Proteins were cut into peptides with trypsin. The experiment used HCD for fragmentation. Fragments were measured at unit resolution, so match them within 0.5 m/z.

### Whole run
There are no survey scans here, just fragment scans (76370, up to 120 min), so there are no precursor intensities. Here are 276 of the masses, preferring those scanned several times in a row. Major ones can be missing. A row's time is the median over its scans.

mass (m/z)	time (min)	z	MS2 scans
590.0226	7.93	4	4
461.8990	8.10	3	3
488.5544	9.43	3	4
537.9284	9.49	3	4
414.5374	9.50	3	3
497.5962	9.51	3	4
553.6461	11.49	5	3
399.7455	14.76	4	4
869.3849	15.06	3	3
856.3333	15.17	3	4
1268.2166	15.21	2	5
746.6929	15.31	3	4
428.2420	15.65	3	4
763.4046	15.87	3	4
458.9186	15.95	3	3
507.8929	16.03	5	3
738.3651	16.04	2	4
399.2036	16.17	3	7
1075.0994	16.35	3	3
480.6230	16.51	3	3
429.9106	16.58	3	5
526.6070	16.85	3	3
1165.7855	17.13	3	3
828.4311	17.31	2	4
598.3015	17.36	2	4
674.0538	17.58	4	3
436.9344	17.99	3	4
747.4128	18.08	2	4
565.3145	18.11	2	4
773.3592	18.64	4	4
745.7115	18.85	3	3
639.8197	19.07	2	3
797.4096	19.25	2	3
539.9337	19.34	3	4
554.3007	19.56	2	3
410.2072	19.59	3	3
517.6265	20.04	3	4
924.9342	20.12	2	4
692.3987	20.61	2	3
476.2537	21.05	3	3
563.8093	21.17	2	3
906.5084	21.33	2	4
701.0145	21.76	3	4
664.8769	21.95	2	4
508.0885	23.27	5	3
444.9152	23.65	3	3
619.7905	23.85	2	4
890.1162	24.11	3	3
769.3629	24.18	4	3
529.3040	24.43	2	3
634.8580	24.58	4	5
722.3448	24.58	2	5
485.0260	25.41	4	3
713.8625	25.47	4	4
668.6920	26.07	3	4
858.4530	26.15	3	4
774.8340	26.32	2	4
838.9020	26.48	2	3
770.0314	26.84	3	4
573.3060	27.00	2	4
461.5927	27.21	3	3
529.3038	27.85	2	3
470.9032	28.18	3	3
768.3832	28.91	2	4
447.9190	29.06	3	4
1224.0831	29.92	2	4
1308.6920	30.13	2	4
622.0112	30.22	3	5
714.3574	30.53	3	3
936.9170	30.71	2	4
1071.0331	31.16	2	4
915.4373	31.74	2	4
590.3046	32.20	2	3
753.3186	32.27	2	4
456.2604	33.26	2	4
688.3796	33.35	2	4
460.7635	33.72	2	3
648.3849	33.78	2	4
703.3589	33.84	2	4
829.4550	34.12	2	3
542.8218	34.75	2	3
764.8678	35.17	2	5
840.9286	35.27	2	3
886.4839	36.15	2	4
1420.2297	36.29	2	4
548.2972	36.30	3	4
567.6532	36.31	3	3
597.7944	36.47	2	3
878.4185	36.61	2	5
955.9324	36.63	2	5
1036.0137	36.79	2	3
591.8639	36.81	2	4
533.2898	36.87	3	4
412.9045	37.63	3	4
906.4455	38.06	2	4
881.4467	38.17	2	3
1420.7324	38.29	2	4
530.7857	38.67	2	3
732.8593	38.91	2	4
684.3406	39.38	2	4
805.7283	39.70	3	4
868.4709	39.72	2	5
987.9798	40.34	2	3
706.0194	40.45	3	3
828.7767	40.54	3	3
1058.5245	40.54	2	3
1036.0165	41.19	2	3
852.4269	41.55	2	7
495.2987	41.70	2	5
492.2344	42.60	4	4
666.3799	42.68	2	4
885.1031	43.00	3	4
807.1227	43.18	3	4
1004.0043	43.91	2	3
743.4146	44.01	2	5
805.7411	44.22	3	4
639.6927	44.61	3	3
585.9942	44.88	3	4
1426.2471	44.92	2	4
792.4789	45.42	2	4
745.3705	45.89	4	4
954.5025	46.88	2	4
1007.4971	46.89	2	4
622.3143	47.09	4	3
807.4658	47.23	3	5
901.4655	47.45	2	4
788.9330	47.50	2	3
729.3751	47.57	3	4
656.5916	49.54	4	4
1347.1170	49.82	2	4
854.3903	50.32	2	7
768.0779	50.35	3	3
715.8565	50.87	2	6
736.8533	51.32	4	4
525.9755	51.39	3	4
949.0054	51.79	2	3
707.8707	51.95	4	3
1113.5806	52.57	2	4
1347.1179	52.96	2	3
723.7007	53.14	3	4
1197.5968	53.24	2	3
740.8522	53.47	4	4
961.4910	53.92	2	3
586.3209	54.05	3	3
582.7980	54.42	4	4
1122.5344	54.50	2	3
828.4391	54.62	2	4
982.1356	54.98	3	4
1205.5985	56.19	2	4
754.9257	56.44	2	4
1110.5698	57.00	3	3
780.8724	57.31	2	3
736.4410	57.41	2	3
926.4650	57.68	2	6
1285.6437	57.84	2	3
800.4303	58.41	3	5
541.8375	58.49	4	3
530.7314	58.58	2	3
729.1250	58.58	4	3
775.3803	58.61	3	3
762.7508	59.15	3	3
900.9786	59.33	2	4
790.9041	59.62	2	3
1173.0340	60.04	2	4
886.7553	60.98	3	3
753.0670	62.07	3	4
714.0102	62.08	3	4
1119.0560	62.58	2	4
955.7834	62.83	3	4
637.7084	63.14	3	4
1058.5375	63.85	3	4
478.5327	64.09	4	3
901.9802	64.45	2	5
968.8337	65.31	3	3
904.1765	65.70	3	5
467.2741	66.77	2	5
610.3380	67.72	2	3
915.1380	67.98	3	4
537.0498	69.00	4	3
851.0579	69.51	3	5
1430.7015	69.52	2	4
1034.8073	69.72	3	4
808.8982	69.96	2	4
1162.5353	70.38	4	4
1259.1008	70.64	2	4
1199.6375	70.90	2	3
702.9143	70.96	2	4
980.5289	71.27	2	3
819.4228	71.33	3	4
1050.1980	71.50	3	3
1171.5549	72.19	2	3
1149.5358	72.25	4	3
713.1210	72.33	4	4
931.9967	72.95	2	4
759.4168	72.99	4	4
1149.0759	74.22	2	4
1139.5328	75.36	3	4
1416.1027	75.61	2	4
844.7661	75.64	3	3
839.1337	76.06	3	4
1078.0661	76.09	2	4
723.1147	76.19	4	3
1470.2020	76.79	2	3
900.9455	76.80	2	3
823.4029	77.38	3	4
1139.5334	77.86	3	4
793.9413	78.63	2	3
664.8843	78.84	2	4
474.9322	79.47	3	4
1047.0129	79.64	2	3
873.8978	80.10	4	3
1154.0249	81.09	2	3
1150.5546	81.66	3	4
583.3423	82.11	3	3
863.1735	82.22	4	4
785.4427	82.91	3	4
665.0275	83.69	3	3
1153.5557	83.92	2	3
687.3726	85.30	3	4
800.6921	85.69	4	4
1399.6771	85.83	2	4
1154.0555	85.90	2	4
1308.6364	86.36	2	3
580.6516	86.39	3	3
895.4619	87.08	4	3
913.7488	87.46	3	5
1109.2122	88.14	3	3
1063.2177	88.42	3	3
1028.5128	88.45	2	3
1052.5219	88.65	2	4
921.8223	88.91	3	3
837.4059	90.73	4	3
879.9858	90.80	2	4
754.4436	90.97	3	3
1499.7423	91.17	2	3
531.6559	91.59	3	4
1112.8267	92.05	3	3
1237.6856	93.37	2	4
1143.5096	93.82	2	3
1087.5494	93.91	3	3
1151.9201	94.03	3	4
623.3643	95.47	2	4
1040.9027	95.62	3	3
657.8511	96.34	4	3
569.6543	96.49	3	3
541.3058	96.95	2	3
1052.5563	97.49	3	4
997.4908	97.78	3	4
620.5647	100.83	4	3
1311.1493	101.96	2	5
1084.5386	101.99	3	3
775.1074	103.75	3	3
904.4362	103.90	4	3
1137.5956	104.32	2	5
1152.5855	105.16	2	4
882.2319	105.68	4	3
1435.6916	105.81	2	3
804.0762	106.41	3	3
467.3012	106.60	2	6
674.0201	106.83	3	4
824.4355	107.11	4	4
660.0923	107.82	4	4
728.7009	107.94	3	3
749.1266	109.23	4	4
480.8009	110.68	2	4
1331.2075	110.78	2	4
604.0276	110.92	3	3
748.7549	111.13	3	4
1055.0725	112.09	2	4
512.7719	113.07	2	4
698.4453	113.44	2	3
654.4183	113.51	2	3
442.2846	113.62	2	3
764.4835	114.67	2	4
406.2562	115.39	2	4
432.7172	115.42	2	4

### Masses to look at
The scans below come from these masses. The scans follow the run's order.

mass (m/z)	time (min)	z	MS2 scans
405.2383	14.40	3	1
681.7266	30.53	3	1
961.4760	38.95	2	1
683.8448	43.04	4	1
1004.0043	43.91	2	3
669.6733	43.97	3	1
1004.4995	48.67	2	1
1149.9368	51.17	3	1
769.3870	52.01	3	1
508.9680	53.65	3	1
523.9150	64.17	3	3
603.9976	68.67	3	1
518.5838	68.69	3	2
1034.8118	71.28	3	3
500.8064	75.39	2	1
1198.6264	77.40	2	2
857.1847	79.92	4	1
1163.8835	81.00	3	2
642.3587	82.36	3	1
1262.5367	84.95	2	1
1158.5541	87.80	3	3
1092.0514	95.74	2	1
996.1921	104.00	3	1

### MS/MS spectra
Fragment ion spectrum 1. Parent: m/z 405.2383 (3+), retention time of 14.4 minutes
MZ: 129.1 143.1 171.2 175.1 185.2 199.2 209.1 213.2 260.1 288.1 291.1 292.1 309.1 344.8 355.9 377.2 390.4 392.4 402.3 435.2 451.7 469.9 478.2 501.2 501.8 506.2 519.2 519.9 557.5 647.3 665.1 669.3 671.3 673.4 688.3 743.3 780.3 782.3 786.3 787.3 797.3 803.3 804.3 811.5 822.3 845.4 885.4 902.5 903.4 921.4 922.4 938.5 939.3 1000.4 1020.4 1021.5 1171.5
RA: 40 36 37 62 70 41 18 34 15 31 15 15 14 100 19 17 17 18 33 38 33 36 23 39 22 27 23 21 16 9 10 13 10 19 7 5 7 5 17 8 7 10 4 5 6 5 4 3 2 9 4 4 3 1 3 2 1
Matched peaks: 175.1 -> y1 +R, 688.3 -> y7, 344.8 -> y7^2+, 803.3 -> y8 +D, 402.3 -> y8^2+, 902.5 -> y9 +V, 451.7 -> y9^2+, 501.2 -> y10^2+ +V, 213.2 -> b2 +VL, 292.1 -> b6^2+, 671.3 -> y7-NH3, 885.4 -> y9-NH3, 185.2 -> a2, 804.3 -> y8 iso1, 903.4 -> y9 iso1
Proposed peptide: VLVVDGGGSVRR
Posterior probability: 0.99

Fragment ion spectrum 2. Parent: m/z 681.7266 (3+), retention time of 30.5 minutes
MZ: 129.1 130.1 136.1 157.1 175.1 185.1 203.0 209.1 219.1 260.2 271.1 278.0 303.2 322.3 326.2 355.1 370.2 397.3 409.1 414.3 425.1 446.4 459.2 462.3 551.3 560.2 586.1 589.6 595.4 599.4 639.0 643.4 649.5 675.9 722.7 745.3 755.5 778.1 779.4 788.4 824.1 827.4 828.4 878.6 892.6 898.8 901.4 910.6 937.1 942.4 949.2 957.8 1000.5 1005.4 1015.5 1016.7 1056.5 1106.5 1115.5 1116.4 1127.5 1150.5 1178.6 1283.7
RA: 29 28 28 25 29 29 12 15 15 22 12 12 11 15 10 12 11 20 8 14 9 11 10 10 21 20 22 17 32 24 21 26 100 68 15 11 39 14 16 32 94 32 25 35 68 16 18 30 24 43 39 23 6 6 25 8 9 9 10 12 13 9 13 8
Matched peaks: 260.2 -> y2 +LK, 397.3 -> y3 +H, 551.3 -> y9^2+, 878.6 -> y15^2+, 586.1 -> y15^3+, 599.4 -> b5, 827.4 -> b7 +VE, 414.3 -> b7^2+, 942.4 -> b8 +D, 1056.5 -> b9 +N, 1127.5 -> b10 +A, 755.5 -> b13^2+ +LLR, 824.1 -> b14^2+ +H, 892.6 -> b15^2+ +H, 595.4 -> b15^3+, 949.2 -> b16^2+ +L, 129.1 -> y1-H2O, 271.1 -> b2-NH3, 370.2 -> b3-NH3, 675.9 -> parent-H2O^3+
Proposed peptide: MRVLVVEDNALLRHHLK
Posterior probability: 0.98

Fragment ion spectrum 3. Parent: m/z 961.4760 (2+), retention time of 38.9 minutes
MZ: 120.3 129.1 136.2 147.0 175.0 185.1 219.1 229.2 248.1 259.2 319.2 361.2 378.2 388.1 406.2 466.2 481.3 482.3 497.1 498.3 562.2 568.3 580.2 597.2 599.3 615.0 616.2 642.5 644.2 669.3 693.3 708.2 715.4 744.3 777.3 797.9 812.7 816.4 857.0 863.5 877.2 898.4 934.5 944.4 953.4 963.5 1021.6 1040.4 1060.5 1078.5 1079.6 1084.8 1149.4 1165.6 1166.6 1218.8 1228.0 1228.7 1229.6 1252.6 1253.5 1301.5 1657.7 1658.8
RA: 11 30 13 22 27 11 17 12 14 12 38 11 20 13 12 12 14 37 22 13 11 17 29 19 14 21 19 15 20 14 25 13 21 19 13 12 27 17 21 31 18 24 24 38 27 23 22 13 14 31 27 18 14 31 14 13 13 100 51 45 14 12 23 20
Matched peaks: 147.0 -> y1 +K, 466.2 -> y3 +RY, 580.2 -> y4 +N, 693.3 -> y5 +I, 863.5 -> y7 +GL, 1078.5 -> y9 +TN, 1165.6 -> y10 +S, 1252.6 -> y11 +S, 669.3 -> b6, 944.4 -> b9 +SST, 1228.7 -> b12 +NGL, 615.0 -> b12^2+, 129.1 -> y1-H2O, 562.2 -> y4-H2O, 1060.5 -> y9-H2O, 1040.4 -> b10-H2O, 136.2 -> imm. Y, 1079.6 -> y9 iso1, 1166.6 -> y10 iso1, 1229.6 -> b12 iso1, 1253.5 -> y11 iso1
Proposed peptide: EISSHDSSTNGLINRYK as its M+1 isotope
Posterior probability: 0.99

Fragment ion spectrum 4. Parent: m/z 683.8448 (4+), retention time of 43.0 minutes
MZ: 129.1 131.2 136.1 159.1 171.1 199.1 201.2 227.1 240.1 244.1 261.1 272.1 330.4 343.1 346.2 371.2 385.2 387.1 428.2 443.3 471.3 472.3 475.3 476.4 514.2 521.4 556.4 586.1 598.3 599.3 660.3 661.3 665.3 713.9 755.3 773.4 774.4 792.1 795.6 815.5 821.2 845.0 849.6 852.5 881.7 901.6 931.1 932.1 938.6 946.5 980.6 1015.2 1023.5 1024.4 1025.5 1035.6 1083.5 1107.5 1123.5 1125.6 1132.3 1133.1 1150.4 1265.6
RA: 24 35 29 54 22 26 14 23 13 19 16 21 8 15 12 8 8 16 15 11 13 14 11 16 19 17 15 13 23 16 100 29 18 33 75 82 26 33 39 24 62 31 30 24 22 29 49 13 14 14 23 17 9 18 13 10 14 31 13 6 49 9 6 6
Matched peaks: 346.2 -> y3 +QAK, 475.3 -> y4 +E, 660.3 -> y6 +GQ, 330.4 -> y6^2+, 773.4 -> y7 +I, 387.1 -> y7^2+, 1035.6 -> y9 +YV, 1150.4 -> y10 +D, 1265.6 -> y11 +D, 815.5 -> y14^2+ +NHL, 1015.2 -> y17^2+ +EIR(+0.98), 1083.5 -> y18^2+ +H, 1132.3 -> y19^2+ +P, 755.3 -> y19^3+, 821.2 -> y21^3+ +PT, 159.1 -> b2 +SA, 272.1 -> b3 +L, 946.5 -> b9, 792.1 -> b14^2+, 849.6 -> b15^2+ +D, 931.1 -> b16^2+ +Y, 980.6 -> b17^2+ +V, 129.1 -> y1-H2O, 201.2 -> y2-NH3, 131.2 -> a2, 244.1 -> a3, 136.1 -> imm. Y, 661.3 -> y6 iso1, 774.4 -> y7 iso1
Proposed peptide: SALPTPHEIR(+0.98)NHLDDYVIGQEQAK
Posterior probability: 0.50
Alternative assignments: SALPTPHEIRN(+0.98)HLDDYVIGQEQAK, 0.45
The doubt is over which residue is modified.

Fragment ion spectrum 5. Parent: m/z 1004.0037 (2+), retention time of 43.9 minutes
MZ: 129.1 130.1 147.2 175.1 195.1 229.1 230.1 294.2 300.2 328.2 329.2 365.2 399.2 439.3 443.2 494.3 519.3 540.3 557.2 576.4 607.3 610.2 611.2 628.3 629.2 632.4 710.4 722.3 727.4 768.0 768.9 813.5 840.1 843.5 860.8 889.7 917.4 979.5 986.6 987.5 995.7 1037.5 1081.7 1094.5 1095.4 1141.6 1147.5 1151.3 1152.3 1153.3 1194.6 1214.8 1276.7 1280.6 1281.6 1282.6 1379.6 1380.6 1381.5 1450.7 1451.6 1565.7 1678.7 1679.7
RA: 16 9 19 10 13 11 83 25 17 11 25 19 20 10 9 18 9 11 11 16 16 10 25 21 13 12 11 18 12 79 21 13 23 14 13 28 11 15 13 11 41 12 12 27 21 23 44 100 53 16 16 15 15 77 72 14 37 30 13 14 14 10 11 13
Matched peaks: 147.2 -> y1 +K, 294.2 -> y2 +F, 365.2 -> y3 +A, 494.3 -> y4 +E, 607.3 -> y5 +I, 722.3 -> y6 +D, 979.5 -> y8 +EK, 1094.5 -> y9 +D, 1280.6 -> y11 +SV, 1379.6 -> y12 +V, 1450.7 -> y13 +A, 1678.7 -> y15 +NN, 840.1 -> y15^2+, 889.7 -> y16^2+ +V, 230.1 -> b2 +TQ, 329.2 -> b3 +V, 443.2 -> b4 +N, 557.2 -> b5 +N, 628.3 -> b6 +A, 727.4 -> b7 +V, 129.1 -> y1-H2O, 540.3 -> b5-NH3, 610.2 -> b6-H2O, 611.2 -> b6-NH3, 710.4 -> b7-NH3, 1095.4 -> y9 iso1, 1281.6 -> y11 iso1, 1380.6 -> y12 iso1, 1451.6 -> y13 iso1, 1679.7 -> y15 iso1
Proposed peptide: TQVNNAVSVDEKDIEAFK
Posterior probability: 0.99

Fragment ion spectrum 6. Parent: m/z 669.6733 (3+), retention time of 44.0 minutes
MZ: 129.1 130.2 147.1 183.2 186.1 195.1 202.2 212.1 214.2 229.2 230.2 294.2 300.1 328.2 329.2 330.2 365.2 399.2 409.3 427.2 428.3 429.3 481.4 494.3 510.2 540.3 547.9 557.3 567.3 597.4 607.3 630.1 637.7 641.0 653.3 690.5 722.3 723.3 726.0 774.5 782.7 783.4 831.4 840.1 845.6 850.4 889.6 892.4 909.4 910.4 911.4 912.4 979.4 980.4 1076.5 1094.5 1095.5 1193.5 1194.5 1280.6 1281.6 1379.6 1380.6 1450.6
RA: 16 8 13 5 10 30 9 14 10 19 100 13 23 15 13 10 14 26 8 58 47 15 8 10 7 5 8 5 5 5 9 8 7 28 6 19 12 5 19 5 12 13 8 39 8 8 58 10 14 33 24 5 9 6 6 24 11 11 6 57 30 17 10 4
The same neutral mass as scan 5, at another charge and at about the same time. Recurring here: scan 5's y6, y8, y9, y11, y12, y13, y15^2+ and y16^2+.
Matched peaks: 147.1 -> y1 +K, 294.2 -> y2 +F, 365.2 -> y3 +A, 183.2 -> y3^2+, 494.3 -> y4 +E, 607.3 -> y5 +I, 722.3 -> y6 +D, 850.4 -> y7 +K, 979.4 -> y8 +E, 1094.5 -> y9 +D, 547.9 -> y9^2+, 1193.5 -> y10 +V, 597.4 -> y10^2+, 1280.6 -> y11 +S, 641.0 -> y11^2+, 1379.6 -> y12 +V, 690.5 -> y12^2+, 1450.6 -> y13 +A, 726.0 -> y13^2+, 782.7 -> y14^2+ +N, 840.1 -> y15^2+ +N, 889.6 -> y16^2+ +V, 230.2 -> b2 +TQ, 557.3 -> b5 +VNN, 129.1 -> y1-H2O, 1076.5 -> y9-H2O, 212.1 -> b2-H2O, 540.3 -> b5-NH3, 831.4 -> y15-NH3^2+ or y15-H2O^2+, 723.3 -> y6 iso1, 980.4 -> y8 iso1, 1095.5 -> y9 iso1, 1194.5 -> y10 iso1, 1281.6 -> y11 iso1, 1380.6 -> y12 iso1
Proposed peptide: TQVNNAVSVDEKDIEAFK
Posterior probability: 0.99

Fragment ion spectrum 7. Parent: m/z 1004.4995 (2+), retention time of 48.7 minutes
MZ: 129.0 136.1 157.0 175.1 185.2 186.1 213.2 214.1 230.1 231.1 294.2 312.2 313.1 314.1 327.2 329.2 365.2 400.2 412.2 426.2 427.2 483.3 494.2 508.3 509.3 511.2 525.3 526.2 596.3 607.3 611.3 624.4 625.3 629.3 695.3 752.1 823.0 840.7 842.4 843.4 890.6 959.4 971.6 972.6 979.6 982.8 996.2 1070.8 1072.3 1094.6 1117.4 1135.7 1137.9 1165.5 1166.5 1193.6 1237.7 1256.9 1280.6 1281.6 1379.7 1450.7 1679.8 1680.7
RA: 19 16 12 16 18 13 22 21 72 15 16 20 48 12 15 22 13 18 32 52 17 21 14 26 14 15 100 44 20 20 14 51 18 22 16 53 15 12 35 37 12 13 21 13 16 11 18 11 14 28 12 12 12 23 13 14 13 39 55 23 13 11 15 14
Against scan 6, this peptide measures about 0.99 Da heavier. Shared peaks include that scan's y4, y5, y8, y9, y10, y11, y12 and y13.
Matched peaks: 294.2 -> y2 +FK, 365.2 -> y3 +A, 494.2 -> y4 +E, 607.3 -> y5 +I, 979.6 -> y8 +EKD, 1094.6 -> y9 +D, 1193.6 -> y10 +V, 1280.6 -> y11 +S, 1379.7 -> y12 +V, 1450.7 -> y13 +A, 1679.8 -> y15 +N(+0.98)N, 230.1 -> b2 +TQ, 329.2 -> b3 +V, 629.3 -> b6 +N(+0.98)NA, 129.0 -> y1-H2O, 213.2 -> b2-NH3, 312.2 -> b3-NH3, 426.2 -> b4-H2O, 611.3 -> b6-H2O, 1281.6 -> y11 iso1, 1680.7 -> y15 iso1
Proposed peptide: TQVN(+0.98)NAVSVDEKDIEAFK
Posterior probability: 0.60
Alternative assignments: TQVNN(+0.98)AVSVDEKDIEAFK, 0.40
The doubt is over which residue is modified.

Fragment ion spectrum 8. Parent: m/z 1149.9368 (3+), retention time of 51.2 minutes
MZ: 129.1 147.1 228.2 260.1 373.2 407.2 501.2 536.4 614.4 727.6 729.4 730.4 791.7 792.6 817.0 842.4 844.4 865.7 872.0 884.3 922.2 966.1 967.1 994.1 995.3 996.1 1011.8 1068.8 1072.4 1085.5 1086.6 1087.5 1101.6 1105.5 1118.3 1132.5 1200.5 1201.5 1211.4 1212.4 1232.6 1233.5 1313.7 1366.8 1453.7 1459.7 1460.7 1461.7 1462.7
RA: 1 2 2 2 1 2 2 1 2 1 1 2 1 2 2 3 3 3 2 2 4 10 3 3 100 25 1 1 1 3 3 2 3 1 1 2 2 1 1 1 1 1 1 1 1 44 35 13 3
Matched peaks: none made
Proposed peptide: unassigned

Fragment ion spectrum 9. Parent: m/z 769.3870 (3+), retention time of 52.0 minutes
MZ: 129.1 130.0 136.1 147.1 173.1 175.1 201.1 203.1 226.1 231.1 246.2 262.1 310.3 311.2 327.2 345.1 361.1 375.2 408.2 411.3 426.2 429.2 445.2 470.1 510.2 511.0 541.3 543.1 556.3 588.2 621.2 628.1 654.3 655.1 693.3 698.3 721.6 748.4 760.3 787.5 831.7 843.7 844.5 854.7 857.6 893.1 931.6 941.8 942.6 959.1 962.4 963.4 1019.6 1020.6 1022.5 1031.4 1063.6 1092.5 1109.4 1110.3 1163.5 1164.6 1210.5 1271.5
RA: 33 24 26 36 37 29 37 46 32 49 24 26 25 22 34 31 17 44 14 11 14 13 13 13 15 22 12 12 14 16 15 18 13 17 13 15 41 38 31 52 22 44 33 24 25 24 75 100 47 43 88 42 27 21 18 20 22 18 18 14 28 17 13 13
Matched peaks: none made
Proposed peptide: no reliable match

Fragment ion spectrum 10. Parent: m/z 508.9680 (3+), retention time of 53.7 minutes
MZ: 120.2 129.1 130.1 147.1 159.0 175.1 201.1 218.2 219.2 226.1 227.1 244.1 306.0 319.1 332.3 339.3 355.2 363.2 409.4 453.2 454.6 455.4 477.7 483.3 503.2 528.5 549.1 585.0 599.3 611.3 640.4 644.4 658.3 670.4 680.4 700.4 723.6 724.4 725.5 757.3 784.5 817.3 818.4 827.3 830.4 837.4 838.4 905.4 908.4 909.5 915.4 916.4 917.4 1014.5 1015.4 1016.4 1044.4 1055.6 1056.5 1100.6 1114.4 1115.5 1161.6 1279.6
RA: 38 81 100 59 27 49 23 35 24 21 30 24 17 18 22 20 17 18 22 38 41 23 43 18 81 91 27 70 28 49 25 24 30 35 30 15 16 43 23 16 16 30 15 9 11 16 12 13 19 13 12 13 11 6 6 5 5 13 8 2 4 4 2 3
Matched peaks: 147.1 -> y1 +K, 218.2 -> y2 +A, 355.2 -> y3 +H, 483.3 -> y4 +Q, 611.3 -> y5 +K, 724.4 -> y6 +L, 837.4 -> y7 +I, 908.4 -> y8 +A, 454.6 -> y8^2+, 1055.6 -> y9 +F, 528.5 -> y9^2+, 585.0 -> y10^2+ +I, 244.1 -> b2 +QD, 129.1 -> y1-H2O, 201.1 -> y2-NH3, 226.1 -> b2-H2O, 453.2 -> b4-NH3, 599.3 -> b5-H2O, 670.4 -> b6-H2O, 503.2 -> parent-H2O^3+, 120.2 -> imm. F, 725.5 -> y6 iso1, 909.5 -> y8 iso1, 1056.5 -> y9 iso1
Proposed peptide: QDIIFAILKQHAK
Posterior probability: 0.99

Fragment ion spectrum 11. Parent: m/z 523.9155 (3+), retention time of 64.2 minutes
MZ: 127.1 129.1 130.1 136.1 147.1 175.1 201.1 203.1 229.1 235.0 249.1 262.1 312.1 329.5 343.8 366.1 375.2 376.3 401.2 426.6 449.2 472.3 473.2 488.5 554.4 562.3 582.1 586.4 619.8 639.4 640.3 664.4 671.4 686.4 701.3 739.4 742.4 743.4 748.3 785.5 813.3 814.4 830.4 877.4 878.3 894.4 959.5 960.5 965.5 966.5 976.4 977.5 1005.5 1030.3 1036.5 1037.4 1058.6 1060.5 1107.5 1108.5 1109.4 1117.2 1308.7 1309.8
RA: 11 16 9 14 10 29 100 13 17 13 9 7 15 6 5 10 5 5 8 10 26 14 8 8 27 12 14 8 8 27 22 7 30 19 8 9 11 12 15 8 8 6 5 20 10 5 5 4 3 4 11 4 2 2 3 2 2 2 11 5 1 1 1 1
Matched peaks: 175.1 -> y1 +R, 312.1 -> y2 +H, 449.2 -> y3 +H, 562.3 -> y4 +L, 748.3 -> y5 +W, 375.2 -> y5^2+, 877.4 -> y6 +E, 976.4 -> y7 +V, 488.5 -> y7^2+, 1107.5 -> y8 +M, 554.4 -> y8^2+, 671.4 -> y10^2+ +SM(+15.99), 229.1 -> b2 +DL, 959.5 -> y7-NH3, 201.1 -> a2, 878.3 -> y6 iso1, 960.5 -> y7-NH3 iso1, 977.5 -> y7 iso1, 1108.5 -> y8 iso1
Proposed peptide: DLSM(+15.99)MVEWLHHR
Posterior probability: 0.95

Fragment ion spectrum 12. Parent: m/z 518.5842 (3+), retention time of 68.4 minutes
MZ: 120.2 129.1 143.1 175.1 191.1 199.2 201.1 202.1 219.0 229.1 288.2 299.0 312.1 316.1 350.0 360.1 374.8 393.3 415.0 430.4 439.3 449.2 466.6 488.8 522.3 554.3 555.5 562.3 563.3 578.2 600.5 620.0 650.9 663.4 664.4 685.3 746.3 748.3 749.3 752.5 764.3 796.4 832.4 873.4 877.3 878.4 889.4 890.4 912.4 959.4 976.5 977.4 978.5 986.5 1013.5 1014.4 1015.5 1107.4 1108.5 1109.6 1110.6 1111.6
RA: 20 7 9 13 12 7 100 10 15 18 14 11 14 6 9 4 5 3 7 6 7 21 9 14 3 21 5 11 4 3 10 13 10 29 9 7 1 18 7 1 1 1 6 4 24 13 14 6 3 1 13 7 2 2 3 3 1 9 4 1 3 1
Against scan 11, the neutral mass is about 15.99 Da lighter. The peaks in common include that scan's y4, y5, y5^2+, y6, y7, y7^2+, y8 and y8^2+. Shifted by that mass, divided by the ion's charge: scan 11's y10^2+ to 663.4.
Matched peaks: 175.1 -> y1 +R, 312.1 -> y2 +H, 449.2 -> y3 +H, 562.3 -> y4 +L, 748.3 -> y5 +W, 374.8 -> y5^2+, 877.3 -> y6 +E, 439.3 -> y6^2+, 976.5 -> y7 +V, 488.8 -> y7^2+, 1107.4 -> y8 +M, 554.3 -> y8^2+, 620.0 -> y9^2+ +M, 663.4 -> y10^2+ +S, 229.1 -> b2 +DL, 316.1 -> b3 +S, 578.2 -> b5 +MM, 201.1 -> a2, 288.2 -> a3, 563.3 -> y4 iso1, 749.3 -> y5 iso1, 878.4 -> y6 iso1, 977.4 -> y7 iso1, 1108.5 -> y8 iso1
Proposed peptide: DLSMMVEWLHHR
Posterior probability: 0.99

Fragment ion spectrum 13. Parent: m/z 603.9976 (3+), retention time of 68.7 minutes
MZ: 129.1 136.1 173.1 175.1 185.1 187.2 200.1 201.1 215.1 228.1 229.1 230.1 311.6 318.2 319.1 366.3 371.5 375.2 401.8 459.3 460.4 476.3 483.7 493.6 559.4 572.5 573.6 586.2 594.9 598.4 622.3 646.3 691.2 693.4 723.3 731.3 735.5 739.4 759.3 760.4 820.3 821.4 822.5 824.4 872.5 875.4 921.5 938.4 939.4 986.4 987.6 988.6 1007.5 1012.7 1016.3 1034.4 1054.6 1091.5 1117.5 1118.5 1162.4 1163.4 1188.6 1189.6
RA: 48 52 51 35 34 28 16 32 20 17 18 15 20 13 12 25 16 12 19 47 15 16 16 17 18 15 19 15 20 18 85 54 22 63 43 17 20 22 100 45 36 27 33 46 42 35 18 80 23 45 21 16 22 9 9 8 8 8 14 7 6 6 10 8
Matched peaks: 175.1 -> y1 +R, 459.3 -> y4 +GVK, 622.3 -> y5 +Y, 311.6 -> y5^2+, 693.4 -> y6 +A, 824.4 -> y7 +M, 938.4 -> y8 +N, 646.3 -> b5, 759.3 -> b6 +L, 872.5 -> b7 +L, 986.4 -> b8 +N, 493.6 -> b8^2+, 1117.5 -> b9 +M, 559.4 -> b9^2+, 1188.6 -> b10 +A, 594.9 -> b10^2+, 921.5 -> y8-NH3, 1034.4 -> y9-NH3, 136.1 -> imm. Y, 460.4 -> y4 iso1, 760.4 -> b6 iso1, 939.4 -> y8 iso1, 987.6 -> b8 iso1, 1118.5 -> b9 iso1, 1189.6 -> b10 iso1
Proposed peptide: FRLDNLLNMAYGVKR
Posterior probability: 0.99

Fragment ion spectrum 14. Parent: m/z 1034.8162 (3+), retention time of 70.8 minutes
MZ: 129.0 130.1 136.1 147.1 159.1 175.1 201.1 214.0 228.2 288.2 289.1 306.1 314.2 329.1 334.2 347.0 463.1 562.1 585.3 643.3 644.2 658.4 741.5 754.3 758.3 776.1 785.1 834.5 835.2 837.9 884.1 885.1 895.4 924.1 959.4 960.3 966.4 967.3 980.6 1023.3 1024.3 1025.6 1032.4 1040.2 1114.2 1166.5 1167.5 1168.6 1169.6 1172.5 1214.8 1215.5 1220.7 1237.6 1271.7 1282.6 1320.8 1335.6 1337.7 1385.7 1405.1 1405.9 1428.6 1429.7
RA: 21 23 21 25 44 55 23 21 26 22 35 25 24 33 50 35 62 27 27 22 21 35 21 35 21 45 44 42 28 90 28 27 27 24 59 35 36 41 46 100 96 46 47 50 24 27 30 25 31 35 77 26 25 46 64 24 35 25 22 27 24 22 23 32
Matched peaks: 175.1 -> y1 +R, 289.1 -> y3 +GG, 966.4 -> y9, 1023.3 -> y10 +G, 1237.6 -> y12 +N(+0.98)V, 1214.8 -> y22^2+, 288.2 -> b2 +WT, 785.1 -> b13^2+, 834.5 -> b14^2+ +V, 884.1 -> b15^2+ +V, 1040.2 -> b18^2+ +VN(+0.98)V, 214.0 -> y2-H2O, 643.3 -> y6-H2O, 136.1 -> imm. Y, 159.1 -> imm. W
Proposed peptide: WTDQSGQDRYTTEVVVN(+0.98)VGGTM(+15.99)QMLGGR
Posterior probability: 0.45
Alternative assignments: WTDQSGQDRYTTEVVVNVGGTM(+15.99)QMLGGR as its M+1 isotope, 0.30; FWEVISDEHGIDPTGSYHGDSDLQLER, 0.05

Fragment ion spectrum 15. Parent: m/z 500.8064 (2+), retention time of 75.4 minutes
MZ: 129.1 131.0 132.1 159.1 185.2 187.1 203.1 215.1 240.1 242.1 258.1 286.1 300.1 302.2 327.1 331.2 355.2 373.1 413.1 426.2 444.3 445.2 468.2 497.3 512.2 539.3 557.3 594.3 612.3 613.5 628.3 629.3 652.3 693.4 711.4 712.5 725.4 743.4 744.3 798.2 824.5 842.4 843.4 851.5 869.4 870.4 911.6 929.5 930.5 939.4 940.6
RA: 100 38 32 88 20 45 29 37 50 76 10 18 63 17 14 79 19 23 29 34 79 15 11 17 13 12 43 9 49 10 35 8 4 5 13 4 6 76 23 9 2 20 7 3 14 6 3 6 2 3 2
Matched peaks: 203.1 -> y2 +AL, 331.2 -> y3 +K, 444.3 -> y4 +L, 557.3 -> y5 +I, 628.3 -> y6 +A, 743.4 -> y7 +D, 842.4 -> y8 +V, 929.5 -> y9 +S, 159.1 -> b2 +AS, 258.1 -> b3 +V, 373.1 -> b4 +D, 798.2 -> b8, 869.4 -> b9 +A, 185.2 -> y2-H2O, 725.4 -> y7-H2O, 824.5 -> y8-H2O, 911.6 -> y9-H2O, 240.1 -> b3-H2O, 355.2 -> b4-H2O, 539.3 -> b6-H2O, 652.3 -> b7-H2O, 851.5 -> b9-H2O, 131.0 -> a2, 426.2 -> y4-H2O or b5-H2O, 445.2 -> y4 iso1, 629.3 -> y6 iso1, 744.3 -> y7 iso1, 843.4 -> y8 iso1, 870.4 -> b9 iso1, 930.5 -> y9 iso1
Proposed peptide: ASVDAILKAL
Posterior probability: 0.99

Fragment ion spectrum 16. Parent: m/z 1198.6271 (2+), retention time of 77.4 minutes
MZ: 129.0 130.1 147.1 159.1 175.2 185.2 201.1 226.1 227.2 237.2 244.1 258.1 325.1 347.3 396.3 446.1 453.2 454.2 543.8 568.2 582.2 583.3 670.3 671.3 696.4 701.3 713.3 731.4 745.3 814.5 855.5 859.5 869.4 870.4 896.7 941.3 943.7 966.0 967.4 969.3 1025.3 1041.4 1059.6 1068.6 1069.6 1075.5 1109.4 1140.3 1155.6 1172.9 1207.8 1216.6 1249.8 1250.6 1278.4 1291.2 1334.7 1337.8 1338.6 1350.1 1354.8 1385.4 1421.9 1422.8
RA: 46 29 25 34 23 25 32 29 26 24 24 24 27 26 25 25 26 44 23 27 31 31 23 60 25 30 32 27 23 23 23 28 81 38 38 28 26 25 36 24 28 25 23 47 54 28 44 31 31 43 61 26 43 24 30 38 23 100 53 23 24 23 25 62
Matched peaks: 147.1 -> y1 +K, 347.3 -> y3 +SI, 446.1 -> y4 +V, 671.3 -> y6 +PQ, 869.4 -> y8 +PT, 1337.8 -> y12, 713.3 -> b6, 1059.6 -> b10, 129.0 -> y1-H2O, 325.1 -> b3-H2O, 453.2 -> b4-H2O, 454.2 -> b4-NH3, 582.2 -> b5-H2O, 696.4 -> b6-NH3, 1041.4 -> b10-H2O, 870.4 -> y8 iso1, 1338.6 -> y12 iso1
Proposed peptide: QTIQELGGTMPEELPTPQVSIK
Posterior probability: 0.90

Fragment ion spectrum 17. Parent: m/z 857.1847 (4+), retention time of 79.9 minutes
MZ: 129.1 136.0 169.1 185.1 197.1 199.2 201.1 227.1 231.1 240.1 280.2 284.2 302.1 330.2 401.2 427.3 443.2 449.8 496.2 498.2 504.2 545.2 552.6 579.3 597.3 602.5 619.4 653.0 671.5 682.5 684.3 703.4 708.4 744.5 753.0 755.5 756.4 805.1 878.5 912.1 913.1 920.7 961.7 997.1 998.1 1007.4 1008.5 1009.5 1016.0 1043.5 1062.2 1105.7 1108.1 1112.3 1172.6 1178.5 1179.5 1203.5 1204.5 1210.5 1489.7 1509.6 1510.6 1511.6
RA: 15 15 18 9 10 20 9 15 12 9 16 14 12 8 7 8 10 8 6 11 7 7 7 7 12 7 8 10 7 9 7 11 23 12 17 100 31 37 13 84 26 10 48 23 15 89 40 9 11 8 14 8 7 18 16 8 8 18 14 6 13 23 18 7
Matched peaks: 1178.5 -> y10, 671.5 -> y11^2+ +Y, 1509.6 -> y13 +PA, 755.5 -> y13^2+, 805.1 -> y14^2+ +V, 912.1 -> y16^2+ +IT, 961.7 -> y17^2+ +V, 997.1 -> y18^2+ +A, 1112.3 -> y20^2+ +TE, 1210.5 -> y22^2+ +PV, 545.2 -> b5, 708.4 -> b6 +Y, 878.5 -> b8 +LG, 504.2 -> b9^2+ +E, 552.6 -> b10^2+ +P, 1203.5 -> b11 +V, 653.0 -> b12^2+ +T, 753.0 -> b14^2+ +EA, 1043.5 -> b20^2+, 129.1 -> y1-H2O, 231.1 -> y2-NH3, 284.2 -> b3-NH3, 302.1 -> y3-NH3 or y5^2+, 1007.4 -> b9 or b19^2+, 136.0 -> imm. Y, 1179.5 -> y10 iso1, 1204.5 -> b11 iso1, 1510.6 -> y13 iso1
Proposed peptide: KTAEDYLGEPVTEAVITVPAYFNDAQRQATK
Posterior probability: 0.99

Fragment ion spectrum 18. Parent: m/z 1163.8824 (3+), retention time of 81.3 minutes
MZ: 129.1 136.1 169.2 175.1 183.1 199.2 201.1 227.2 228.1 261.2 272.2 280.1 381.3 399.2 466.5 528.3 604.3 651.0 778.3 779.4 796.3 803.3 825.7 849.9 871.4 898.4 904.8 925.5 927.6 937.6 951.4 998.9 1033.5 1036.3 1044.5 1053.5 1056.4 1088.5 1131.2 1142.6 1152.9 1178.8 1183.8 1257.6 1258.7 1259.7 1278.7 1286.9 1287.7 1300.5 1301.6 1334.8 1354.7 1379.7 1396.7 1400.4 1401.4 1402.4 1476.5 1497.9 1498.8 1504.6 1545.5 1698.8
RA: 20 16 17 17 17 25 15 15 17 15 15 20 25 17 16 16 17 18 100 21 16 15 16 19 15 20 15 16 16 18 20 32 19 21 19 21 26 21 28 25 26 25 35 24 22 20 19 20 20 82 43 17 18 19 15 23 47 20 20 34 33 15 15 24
Matched peaks: 261.2 -> y2 +NK, 898.4 -> y8, 1056.4 -> y10 +SA, 1300.5 -> y12 +PF, 651.0 -> y12^2+, 1401.4 -> y13 +T, 1698.8 -> y16 +PTV, 849.9 -> y16^2+, 951.4 -> b9, 1379.7 -> b13, 129.1 -> y1-H2O, 1287.7 -> b25-H2O^2+, 175.1 -> a2, 136.1 -> imm. Y, 1301.6 -> y12 iso1, 1402.4 -> y13 iso1
Proposed peptide: TTTTASM(+15.99)QINLNSSDPLPTVTPFSASNADSYNK
Posterior probability: 0.90

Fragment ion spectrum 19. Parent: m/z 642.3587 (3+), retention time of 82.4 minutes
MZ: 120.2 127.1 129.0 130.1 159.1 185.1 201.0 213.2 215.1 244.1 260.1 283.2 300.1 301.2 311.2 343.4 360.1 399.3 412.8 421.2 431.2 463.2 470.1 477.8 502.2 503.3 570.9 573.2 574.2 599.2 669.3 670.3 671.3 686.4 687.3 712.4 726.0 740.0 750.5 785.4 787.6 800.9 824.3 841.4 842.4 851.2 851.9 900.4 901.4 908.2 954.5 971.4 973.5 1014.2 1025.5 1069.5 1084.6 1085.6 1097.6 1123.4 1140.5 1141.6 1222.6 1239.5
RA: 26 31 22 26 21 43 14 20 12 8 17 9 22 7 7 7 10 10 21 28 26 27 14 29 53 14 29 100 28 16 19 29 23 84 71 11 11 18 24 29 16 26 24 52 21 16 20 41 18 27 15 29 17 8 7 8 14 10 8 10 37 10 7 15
Matched peaks: 360.1 -> y3 +NAR, 431.2 -> y4 +A, 502.2 -> y5 +A, 573.2 -> y6 +A, 686.4 -> y7 +L, 785.4 -> y8 +V, 900.4 -> y9 +D, 971.4 -> y10 +A, 1084.6 -> y11 +L, 470.1 -> b4, 599.2 -> b5 +E, 300.1 -> b5^2+, 670.3 -> b6 +A, 841.4 -> b7 +K(+43.01), 421.2 -> b7^2+, 954.5 -> b8 +L, 1025.5 -> b9 +A, 1140.5 -> b10 +D, 570.9 -> b10^2+, 1239.5 -> b11 +V, 712.4 -> b13^2+ +LA, 669.3 -> y7-NH3, 824.3 -> b7-NH3, 1222.6 -> b11-NH3, 129.0 -> a1, 477.8 -> b8^2+ or y10-NH3^2+, 503.3 -> y5 iso1, 574.2 -> y6 iso1, 842.4 -> b7 iso1, 901.4 -> y9 iso1, 1085.6 -> y11 iso1, 1141.6 -> b10 iso1
Proposed peptide: RAELEAK(+43.01)LADVLAAANAR
Posterior probability: 0.90

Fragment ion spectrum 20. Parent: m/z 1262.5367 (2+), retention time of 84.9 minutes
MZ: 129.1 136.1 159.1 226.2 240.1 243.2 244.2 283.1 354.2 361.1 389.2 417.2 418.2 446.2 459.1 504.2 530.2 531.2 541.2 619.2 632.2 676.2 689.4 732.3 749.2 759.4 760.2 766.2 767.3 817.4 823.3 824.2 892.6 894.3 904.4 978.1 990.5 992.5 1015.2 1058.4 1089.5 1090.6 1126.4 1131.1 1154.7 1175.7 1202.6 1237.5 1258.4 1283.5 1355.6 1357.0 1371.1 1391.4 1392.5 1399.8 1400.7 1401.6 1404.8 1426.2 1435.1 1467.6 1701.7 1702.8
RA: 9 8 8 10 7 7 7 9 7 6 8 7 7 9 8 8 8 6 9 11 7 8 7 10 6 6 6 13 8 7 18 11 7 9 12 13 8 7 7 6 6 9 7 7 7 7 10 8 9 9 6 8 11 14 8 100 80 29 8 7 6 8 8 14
Matched peaks: 541.2 -> y4, 766.2 -> y6 +PQ, 823.3 -> y7 +G, 894.3 -> y8 +A, 1090.6 -> b9, 1237.5 -> b10 +F, 1467.6 -> b12 +DN(+0.98), 1701.7 -> b14 +YA, 992.5 -> b17^2+ +GPQ, 361.1 -> y3-NH3, 749.2 -> y6-NH3, 459.1 -> b4-NH3, 136.1 -> imm. Y, 159.1 -> imm. W, 767.3 -> y6 iso1, 824.2 -> y7 iso1
Proposed peptide: LTFNGQWSRFDN(+0.98)YAGPQYDDE
Posterior probability: 0.70
Alternative assignments: LTFN(+0.98)GQWSRFDNYAGPQYDDE, 0.15
The doubt is over which residue is modified.

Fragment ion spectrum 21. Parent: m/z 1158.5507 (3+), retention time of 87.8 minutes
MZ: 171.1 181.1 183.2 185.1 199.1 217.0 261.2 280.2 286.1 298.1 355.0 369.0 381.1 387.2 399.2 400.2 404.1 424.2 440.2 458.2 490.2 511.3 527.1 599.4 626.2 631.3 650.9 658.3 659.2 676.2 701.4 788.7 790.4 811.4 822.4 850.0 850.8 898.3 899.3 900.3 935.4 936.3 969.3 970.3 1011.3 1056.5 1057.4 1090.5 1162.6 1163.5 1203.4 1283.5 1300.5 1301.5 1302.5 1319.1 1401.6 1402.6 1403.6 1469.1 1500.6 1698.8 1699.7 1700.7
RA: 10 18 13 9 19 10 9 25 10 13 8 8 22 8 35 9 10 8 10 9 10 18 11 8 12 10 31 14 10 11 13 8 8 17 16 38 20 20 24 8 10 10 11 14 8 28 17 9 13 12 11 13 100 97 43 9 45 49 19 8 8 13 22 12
Compared with scan 18, this peptide measures about 16.00 Da lighter. The peaks in common include that scan's y2, y8, y10, y12, y12^2+, y13, y16 and y16^2+. Moved by the same mass: that scan's b9 to 935.4.
Matched peaks: 261.2 -> y2 +NK, 424.2 -> y3 +Y, 511.3 -> y4 +S, 626.2 -> y5 +D, 811.4 -> y7 +NA, 898.3 -> y8 +S, 969.3 -> y9 +A, 1056.5 -> y10 +S, 1203.4 -> y11 +F, 1300.5 -> y12 +P, 650.9 -> y12^2+, 1401.6 -> y13 +T, 701.4 -> y13^2+, 1500.6 -> y14 +V, 1698.8 -> y16 +PT, 850.0 -> y16^2+, 822.4 -> b8, 935.4 -> b9 +I, 1162.6 -> b11 +NL, 1283.5 -> y12-NH3, 1090.5 -> y21-H2O^2+, 185.1 -> b2-H2O, 286.1 -> b3-H2O, 387.2 -> b4-H2O, 458.2 -> b5-H2O, 676.2 -> b7-H2O, 1057.4 -> y10 iso1, 1163.5 -> b11 iso1, 1301.5 -> y12 iso1
Proposed peptide: TTTTASMQINLNSSDPLPTVTPFSASNADSYNK
Posterior probability: 0.99

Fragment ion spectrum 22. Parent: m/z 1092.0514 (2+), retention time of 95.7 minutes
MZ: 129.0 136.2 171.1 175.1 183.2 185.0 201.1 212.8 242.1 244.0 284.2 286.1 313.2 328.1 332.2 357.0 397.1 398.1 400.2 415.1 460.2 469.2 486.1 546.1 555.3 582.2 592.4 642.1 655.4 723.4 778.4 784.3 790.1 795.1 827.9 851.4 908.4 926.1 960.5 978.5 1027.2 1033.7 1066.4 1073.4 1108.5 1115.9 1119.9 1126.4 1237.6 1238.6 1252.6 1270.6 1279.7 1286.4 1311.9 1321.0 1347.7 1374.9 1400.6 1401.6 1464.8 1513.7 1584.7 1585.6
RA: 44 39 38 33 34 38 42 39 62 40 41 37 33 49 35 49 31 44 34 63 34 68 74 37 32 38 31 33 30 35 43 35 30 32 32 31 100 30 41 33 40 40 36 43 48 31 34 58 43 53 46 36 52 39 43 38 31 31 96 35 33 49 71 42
Matched peaks: 175.1 -> y1 +R, 460.2 -> y4 +ATI, 851.4 -> y7 +FN(+0.98)E, 908.4 -> y8 +G, 1108.5 -> y10 +SL, 1237.6 -> y11 +E, 1400.6 -> y12 +Y, 1513.7 -> y13 +L, 1584.7 -> y14 +A, 415.1 -> b5, 486.1 -> b6 +A, 398.1 -> b5-NH3, 469.2 -> b6-NH3, 582.2 -> b7-NH3, 136.2 -> imm. Y, 1401.6 -> y12 iso1, 1585.6 -> y14 iso1
Proposed peptide: ASNAAAIALYESLGFN(+0.98)EATIR
Posterior probability: 0.90

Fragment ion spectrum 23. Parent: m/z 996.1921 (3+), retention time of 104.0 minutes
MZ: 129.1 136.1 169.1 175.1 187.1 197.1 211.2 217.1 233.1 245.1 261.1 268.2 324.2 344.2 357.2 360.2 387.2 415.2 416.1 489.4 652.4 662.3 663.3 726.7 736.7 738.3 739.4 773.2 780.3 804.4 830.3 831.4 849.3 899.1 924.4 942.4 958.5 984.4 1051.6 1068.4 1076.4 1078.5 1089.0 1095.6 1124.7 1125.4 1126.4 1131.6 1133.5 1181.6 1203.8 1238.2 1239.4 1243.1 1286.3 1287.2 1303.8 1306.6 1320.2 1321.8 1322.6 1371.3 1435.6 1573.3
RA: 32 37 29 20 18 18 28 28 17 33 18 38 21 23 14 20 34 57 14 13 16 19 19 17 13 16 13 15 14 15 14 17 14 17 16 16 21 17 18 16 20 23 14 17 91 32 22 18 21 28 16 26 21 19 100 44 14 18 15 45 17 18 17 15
Matched peaks: 780.3 -> y6, 1078.5 -> y9 +NAI, 1306.6 -> y11 +DI, 1435.6 -> y12 +E, 1076.4 -> y18^2+, 1124.7 -> y19^2+ +P, 1181.6 -> y20^2+ +I, 1286.3 -> y22^2+ +PL, 1371.3 -> y24^2+ +VA, 245.1 -> b2 +FP, 344.2 -> b3 +V, 415.2 -> b4 +A, 738.3 -> b7 +PLI, 1095.6 -> b10 +PYP, 129.1 -> y1-H2O, 1303.8 -> b12-H2O, 217.1 -> a2, 387.2 -> a4, 1321.8 -> b12 or y23^2+, 136.1 -> imm. Y, 416.1 -> b4 iso1
Proposed peptide: FPVAPLIPYPLITKEDINAIEMEEDK as its M+1 isotope
Posterior probability: 0.90

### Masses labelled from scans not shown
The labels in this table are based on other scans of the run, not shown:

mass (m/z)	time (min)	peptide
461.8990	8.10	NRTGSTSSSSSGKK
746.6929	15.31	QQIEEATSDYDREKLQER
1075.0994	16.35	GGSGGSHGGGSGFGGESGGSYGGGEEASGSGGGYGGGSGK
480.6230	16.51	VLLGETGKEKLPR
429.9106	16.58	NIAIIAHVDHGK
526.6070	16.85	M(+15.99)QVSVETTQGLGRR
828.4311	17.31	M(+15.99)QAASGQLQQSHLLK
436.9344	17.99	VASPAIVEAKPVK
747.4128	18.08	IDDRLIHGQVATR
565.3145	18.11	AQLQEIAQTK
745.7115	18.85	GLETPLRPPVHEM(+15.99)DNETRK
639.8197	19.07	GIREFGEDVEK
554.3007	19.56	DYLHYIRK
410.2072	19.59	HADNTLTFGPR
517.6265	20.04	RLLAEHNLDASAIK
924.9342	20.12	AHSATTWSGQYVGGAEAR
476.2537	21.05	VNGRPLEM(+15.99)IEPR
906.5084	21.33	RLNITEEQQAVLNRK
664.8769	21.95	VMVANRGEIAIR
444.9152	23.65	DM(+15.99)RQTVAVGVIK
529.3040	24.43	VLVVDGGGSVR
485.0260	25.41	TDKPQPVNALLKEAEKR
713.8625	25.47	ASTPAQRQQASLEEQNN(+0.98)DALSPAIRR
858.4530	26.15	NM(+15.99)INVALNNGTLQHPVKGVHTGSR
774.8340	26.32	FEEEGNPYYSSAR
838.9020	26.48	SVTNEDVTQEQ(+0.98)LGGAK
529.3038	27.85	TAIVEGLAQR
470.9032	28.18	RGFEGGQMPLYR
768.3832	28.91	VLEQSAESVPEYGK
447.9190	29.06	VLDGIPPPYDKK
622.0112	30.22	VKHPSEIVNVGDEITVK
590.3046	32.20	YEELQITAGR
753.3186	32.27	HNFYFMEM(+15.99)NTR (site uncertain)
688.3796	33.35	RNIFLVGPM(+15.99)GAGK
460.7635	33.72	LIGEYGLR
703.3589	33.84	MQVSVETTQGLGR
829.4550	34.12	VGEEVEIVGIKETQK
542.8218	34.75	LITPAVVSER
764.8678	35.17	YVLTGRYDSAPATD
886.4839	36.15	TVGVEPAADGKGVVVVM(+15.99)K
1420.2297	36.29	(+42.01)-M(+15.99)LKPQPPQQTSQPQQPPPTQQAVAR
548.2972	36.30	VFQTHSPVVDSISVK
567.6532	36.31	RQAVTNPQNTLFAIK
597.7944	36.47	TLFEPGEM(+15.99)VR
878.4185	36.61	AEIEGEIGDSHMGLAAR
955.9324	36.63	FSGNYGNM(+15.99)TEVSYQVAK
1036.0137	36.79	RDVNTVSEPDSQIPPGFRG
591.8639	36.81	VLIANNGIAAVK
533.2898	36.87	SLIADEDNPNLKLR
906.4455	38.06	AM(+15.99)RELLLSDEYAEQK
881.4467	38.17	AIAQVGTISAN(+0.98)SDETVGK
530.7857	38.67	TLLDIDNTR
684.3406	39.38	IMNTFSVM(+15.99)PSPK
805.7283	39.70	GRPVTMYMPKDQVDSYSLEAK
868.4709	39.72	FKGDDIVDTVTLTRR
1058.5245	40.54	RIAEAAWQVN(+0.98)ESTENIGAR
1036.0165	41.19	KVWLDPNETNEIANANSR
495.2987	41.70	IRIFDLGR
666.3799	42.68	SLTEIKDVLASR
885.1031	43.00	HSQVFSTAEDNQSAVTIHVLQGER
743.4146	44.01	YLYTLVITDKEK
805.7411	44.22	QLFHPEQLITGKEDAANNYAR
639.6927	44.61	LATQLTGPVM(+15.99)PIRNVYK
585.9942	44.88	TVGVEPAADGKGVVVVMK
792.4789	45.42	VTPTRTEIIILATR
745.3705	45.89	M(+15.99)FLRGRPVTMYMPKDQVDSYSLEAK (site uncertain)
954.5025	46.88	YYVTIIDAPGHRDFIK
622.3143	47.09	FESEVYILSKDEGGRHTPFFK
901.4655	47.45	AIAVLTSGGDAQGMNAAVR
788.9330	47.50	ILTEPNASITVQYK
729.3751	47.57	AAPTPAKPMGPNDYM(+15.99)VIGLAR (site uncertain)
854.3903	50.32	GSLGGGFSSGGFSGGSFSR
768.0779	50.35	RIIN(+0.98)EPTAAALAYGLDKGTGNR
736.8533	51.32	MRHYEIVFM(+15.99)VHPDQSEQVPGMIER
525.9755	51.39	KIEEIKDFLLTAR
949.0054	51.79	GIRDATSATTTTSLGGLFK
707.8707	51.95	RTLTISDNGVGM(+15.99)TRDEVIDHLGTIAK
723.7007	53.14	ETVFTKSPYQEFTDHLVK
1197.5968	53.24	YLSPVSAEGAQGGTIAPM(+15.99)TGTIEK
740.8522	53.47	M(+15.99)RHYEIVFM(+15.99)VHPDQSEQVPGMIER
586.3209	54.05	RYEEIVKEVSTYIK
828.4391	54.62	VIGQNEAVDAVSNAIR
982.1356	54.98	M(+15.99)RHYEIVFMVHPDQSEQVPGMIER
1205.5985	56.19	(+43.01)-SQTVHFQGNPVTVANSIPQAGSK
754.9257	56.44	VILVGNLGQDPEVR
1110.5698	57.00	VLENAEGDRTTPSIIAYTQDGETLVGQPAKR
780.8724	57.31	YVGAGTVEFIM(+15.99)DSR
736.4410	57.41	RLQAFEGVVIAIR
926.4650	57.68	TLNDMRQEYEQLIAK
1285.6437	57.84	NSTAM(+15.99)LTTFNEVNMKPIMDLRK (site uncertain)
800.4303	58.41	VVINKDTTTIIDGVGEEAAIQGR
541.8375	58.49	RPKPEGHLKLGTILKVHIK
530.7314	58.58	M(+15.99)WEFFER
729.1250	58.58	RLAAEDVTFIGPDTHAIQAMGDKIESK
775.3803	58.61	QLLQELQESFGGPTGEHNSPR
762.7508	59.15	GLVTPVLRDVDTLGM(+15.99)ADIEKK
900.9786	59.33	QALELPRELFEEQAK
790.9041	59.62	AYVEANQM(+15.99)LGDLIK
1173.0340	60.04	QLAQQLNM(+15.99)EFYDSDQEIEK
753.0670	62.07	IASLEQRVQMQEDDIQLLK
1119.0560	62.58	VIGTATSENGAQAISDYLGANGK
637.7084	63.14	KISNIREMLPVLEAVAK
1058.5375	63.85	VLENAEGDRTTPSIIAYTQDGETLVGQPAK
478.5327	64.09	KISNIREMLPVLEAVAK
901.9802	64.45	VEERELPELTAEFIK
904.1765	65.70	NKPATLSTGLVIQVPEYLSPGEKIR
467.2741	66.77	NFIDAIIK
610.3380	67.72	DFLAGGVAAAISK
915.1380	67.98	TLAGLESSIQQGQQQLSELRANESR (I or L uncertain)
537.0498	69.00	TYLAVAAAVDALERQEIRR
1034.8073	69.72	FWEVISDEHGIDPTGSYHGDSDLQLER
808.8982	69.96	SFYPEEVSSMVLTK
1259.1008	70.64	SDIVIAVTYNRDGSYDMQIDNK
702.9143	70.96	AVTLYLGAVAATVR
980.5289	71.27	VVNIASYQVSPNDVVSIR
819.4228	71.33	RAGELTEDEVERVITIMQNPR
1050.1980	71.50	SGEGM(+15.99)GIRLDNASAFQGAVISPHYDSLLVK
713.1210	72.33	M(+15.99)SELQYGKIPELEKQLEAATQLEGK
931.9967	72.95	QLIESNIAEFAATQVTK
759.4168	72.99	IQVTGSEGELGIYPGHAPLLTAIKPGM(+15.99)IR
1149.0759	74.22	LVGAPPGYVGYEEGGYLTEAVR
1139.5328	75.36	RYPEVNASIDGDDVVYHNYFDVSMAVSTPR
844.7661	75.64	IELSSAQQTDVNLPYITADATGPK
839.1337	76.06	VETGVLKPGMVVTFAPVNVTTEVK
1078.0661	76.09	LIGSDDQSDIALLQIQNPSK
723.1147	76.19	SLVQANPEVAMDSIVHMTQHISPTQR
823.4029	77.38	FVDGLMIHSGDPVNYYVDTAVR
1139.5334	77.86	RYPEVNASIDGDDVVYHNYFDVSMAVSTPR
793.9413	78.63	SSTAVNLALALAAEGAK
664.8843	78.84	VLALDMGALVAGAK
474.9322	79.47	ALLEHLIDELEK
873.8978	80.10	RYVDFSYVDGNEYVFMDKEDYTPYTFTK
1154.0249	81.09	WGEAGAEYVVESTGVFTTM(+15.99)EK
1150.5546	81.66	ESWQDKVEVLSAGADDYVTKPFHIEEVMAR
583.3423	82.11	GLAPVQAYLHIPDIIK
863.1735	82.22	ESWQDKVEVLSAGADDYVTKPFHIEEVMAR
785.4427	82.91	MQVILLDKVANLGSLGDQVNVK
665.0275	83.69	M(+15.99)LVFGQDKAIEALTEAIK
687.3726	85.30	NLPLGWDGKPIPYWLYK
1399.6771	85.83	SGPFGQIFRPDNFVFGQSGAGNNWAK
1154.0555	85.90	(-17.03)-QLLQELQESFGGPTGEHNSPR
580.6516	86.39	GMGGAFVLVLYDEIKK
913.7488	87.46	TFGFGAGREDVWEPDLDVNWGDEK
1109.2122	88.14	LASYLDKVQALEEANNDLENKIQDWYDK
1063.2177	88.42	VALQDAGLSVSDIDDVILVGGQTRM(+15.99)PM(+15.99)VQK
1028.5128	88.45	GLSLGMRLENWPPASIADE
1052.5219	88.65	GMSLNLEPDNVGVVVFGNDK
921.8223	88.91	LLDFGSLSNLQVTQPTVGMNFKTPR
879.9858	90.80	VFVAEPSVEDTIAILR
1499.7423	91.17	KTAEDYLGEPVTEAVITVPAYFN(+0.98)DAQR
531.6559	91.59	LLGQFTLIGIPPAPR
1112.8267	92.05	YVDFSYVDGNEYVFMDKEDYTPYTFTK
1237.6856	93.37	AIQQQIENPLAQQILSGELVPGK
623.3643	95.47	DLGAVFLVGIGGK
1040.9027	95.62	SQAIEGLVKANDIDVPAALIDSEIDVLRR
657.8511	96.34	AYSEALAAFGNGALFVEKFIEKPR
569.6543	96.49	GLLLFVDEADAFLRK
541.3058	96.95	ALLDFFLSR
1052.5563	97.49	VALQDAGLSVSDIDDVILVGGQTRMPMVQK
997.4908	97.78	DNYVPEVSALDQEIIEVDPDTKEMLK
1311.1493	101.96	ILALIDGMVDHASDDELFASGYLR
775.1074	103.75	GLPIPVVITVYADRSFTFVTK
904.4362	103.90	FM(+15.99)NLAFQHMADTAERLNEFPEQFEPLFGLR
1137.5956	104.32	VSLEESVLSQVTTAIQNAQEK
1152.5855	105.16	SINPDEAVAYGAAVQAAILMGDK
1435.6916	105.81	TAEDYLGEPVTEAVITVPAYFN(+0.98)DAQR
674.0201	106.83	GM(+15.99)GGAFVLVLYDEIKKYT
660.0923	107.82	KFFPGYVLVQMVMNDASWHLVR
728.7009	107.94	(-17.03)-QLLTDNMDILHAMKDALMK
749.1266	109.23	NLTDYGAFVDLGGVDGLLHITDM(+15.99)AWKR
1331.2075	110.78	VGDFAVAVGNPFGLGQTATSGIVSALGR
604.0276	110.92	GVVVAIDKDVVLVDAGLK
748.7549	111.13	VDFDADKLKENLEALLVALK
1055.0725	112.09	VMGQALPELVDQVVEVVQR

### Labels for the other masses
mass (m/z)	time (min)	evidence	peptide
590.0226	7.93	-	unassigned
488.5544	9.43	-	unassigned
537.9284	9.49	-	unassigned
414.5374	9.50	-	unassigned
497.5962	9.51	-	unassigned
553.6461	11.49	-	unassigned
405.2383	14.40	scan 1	VLVVDGGGSVRR
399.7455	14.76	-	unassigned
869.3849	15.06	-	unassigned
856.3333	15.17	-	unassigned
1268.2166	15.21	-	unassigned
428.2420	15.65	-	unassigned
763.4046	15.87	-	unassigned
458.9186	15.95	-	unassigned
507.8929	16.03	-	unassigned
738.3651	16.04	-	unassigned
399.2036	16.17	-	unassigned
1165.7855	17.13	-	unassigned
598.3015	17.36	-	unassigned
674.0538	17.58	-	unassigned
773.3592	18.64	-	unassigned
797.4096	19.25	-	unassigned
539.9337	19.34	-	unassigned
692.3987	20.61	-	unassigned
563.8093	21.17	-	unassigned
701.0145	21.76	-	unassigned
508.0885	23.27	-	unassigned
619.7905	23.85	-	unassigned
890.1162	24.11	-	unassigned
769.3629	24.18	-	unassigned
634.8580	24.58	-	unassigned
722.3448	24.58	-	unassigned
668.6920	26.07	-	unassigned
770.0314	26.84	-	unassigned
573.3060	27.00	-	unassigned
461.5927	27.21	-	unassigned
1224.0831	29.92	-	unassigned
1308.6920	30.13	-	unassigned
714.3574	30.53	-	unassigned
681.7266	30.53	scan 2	MRVLVVEDNALLRHHLK
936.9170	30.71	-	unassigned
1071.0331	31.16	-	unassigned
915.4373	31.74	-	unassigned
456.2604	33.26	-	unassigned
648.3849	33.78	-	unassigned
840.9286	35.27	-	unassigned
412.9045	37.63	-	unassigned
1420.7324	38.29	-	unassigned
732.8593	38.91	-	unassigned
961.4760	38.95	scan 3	EISSHDSSTNGLINRYK as its M+1 isotope
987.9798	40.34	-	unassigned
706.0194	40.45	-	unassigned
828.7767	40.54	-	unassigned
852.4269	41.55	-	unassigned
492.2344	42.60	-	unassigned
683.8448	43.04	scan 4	SALPTPHEIR(+0.98)NHLDDYVIGQEQAK (site uncertain)
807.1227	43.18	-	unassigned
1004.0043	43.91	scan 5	TQVNNAVSVDEKDIEAFK
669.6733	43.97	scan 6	TQVNNAVSVDEKDIEAFK
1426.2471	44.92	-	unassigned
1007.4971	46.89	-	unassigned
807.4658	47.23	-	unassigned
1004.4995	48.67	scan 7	TQVN(+0.98)NAVSVDEKDIEAFK (site uncertain)
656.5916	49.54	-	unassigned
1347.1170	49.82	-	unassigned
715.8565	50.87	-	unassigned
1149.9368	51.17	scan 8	unassigned
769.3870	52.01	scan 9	unassigned
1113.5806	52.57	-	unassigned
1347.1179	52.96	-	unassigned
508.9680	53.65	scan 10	QDIIFAILKQHAK
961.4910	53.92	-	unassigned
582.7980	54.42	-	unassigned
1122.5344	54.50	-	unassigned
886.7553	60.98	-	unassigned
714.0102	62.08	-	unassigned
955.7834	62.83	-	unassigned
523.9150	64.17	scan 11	DLSM(+15.99)MVEWLHHR
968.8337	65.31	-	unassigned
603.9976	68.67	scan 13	FRLDNLLNMAYGVKR
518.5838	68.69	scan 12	DLSMMVEWLHHR
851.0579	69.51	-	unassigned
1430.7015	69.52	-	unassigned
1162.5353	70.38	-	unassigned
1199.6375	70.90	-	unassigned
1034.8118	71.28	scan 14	WTDQSGQDRYTTEVVVN(+0.98)VGGTM(+15.99)QMLGGR (only a guess)
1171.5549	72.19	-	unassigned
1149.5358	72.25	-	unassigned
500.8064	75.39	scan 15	ASVDAILKAL
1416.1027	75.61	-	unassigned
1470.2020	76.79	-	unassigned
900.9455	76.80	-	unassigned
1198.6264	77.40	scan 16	QTIQELGGTMPEELPTPQVSIK
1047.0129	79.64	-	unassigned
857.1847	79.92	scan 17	KTAEDYLGEPVTEAVITVPAYFNDAQRQATK
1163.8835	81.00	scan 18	TTTTASM(+15.99)QINLNSSDPLPTVTPFSASNADSYNK
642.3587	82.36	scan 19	RAELEAK(+43.01)LADVLAAANAR
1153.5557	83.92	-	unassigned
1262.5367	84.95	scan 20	LTFNGQWSRFDN(+0.98)YAGPQYDDE (site uncertain)
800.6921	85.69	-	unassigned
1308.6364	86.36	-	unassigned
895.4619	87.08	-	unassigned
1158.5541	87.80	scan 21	TTTTASMQINLNSSDPLPTVTPFSASNADSYNK
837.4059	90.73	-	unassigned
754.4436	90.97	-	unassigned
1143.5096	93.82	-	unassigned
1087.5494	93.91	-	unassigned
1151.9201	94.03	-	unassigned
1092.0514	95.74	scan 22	ASNAAAIALYESLGFN(+0.98)EATIR
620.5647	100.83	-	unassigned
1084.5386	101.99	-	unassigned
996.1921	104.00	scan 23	FPVAPLIPYPLITKEDINAIEMEEDK as its M+1 isotope
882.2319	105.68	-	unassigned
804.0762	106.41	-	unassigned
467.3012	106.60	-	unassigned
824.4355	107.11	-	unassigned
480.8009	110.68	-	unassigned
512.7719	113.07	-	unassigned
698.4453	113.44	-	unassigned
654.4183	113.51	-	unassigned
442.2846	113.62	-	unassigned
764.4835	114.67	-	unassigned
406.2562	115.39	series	probably a PEG-type polymer or detergent, in a series with steps of C2H4O
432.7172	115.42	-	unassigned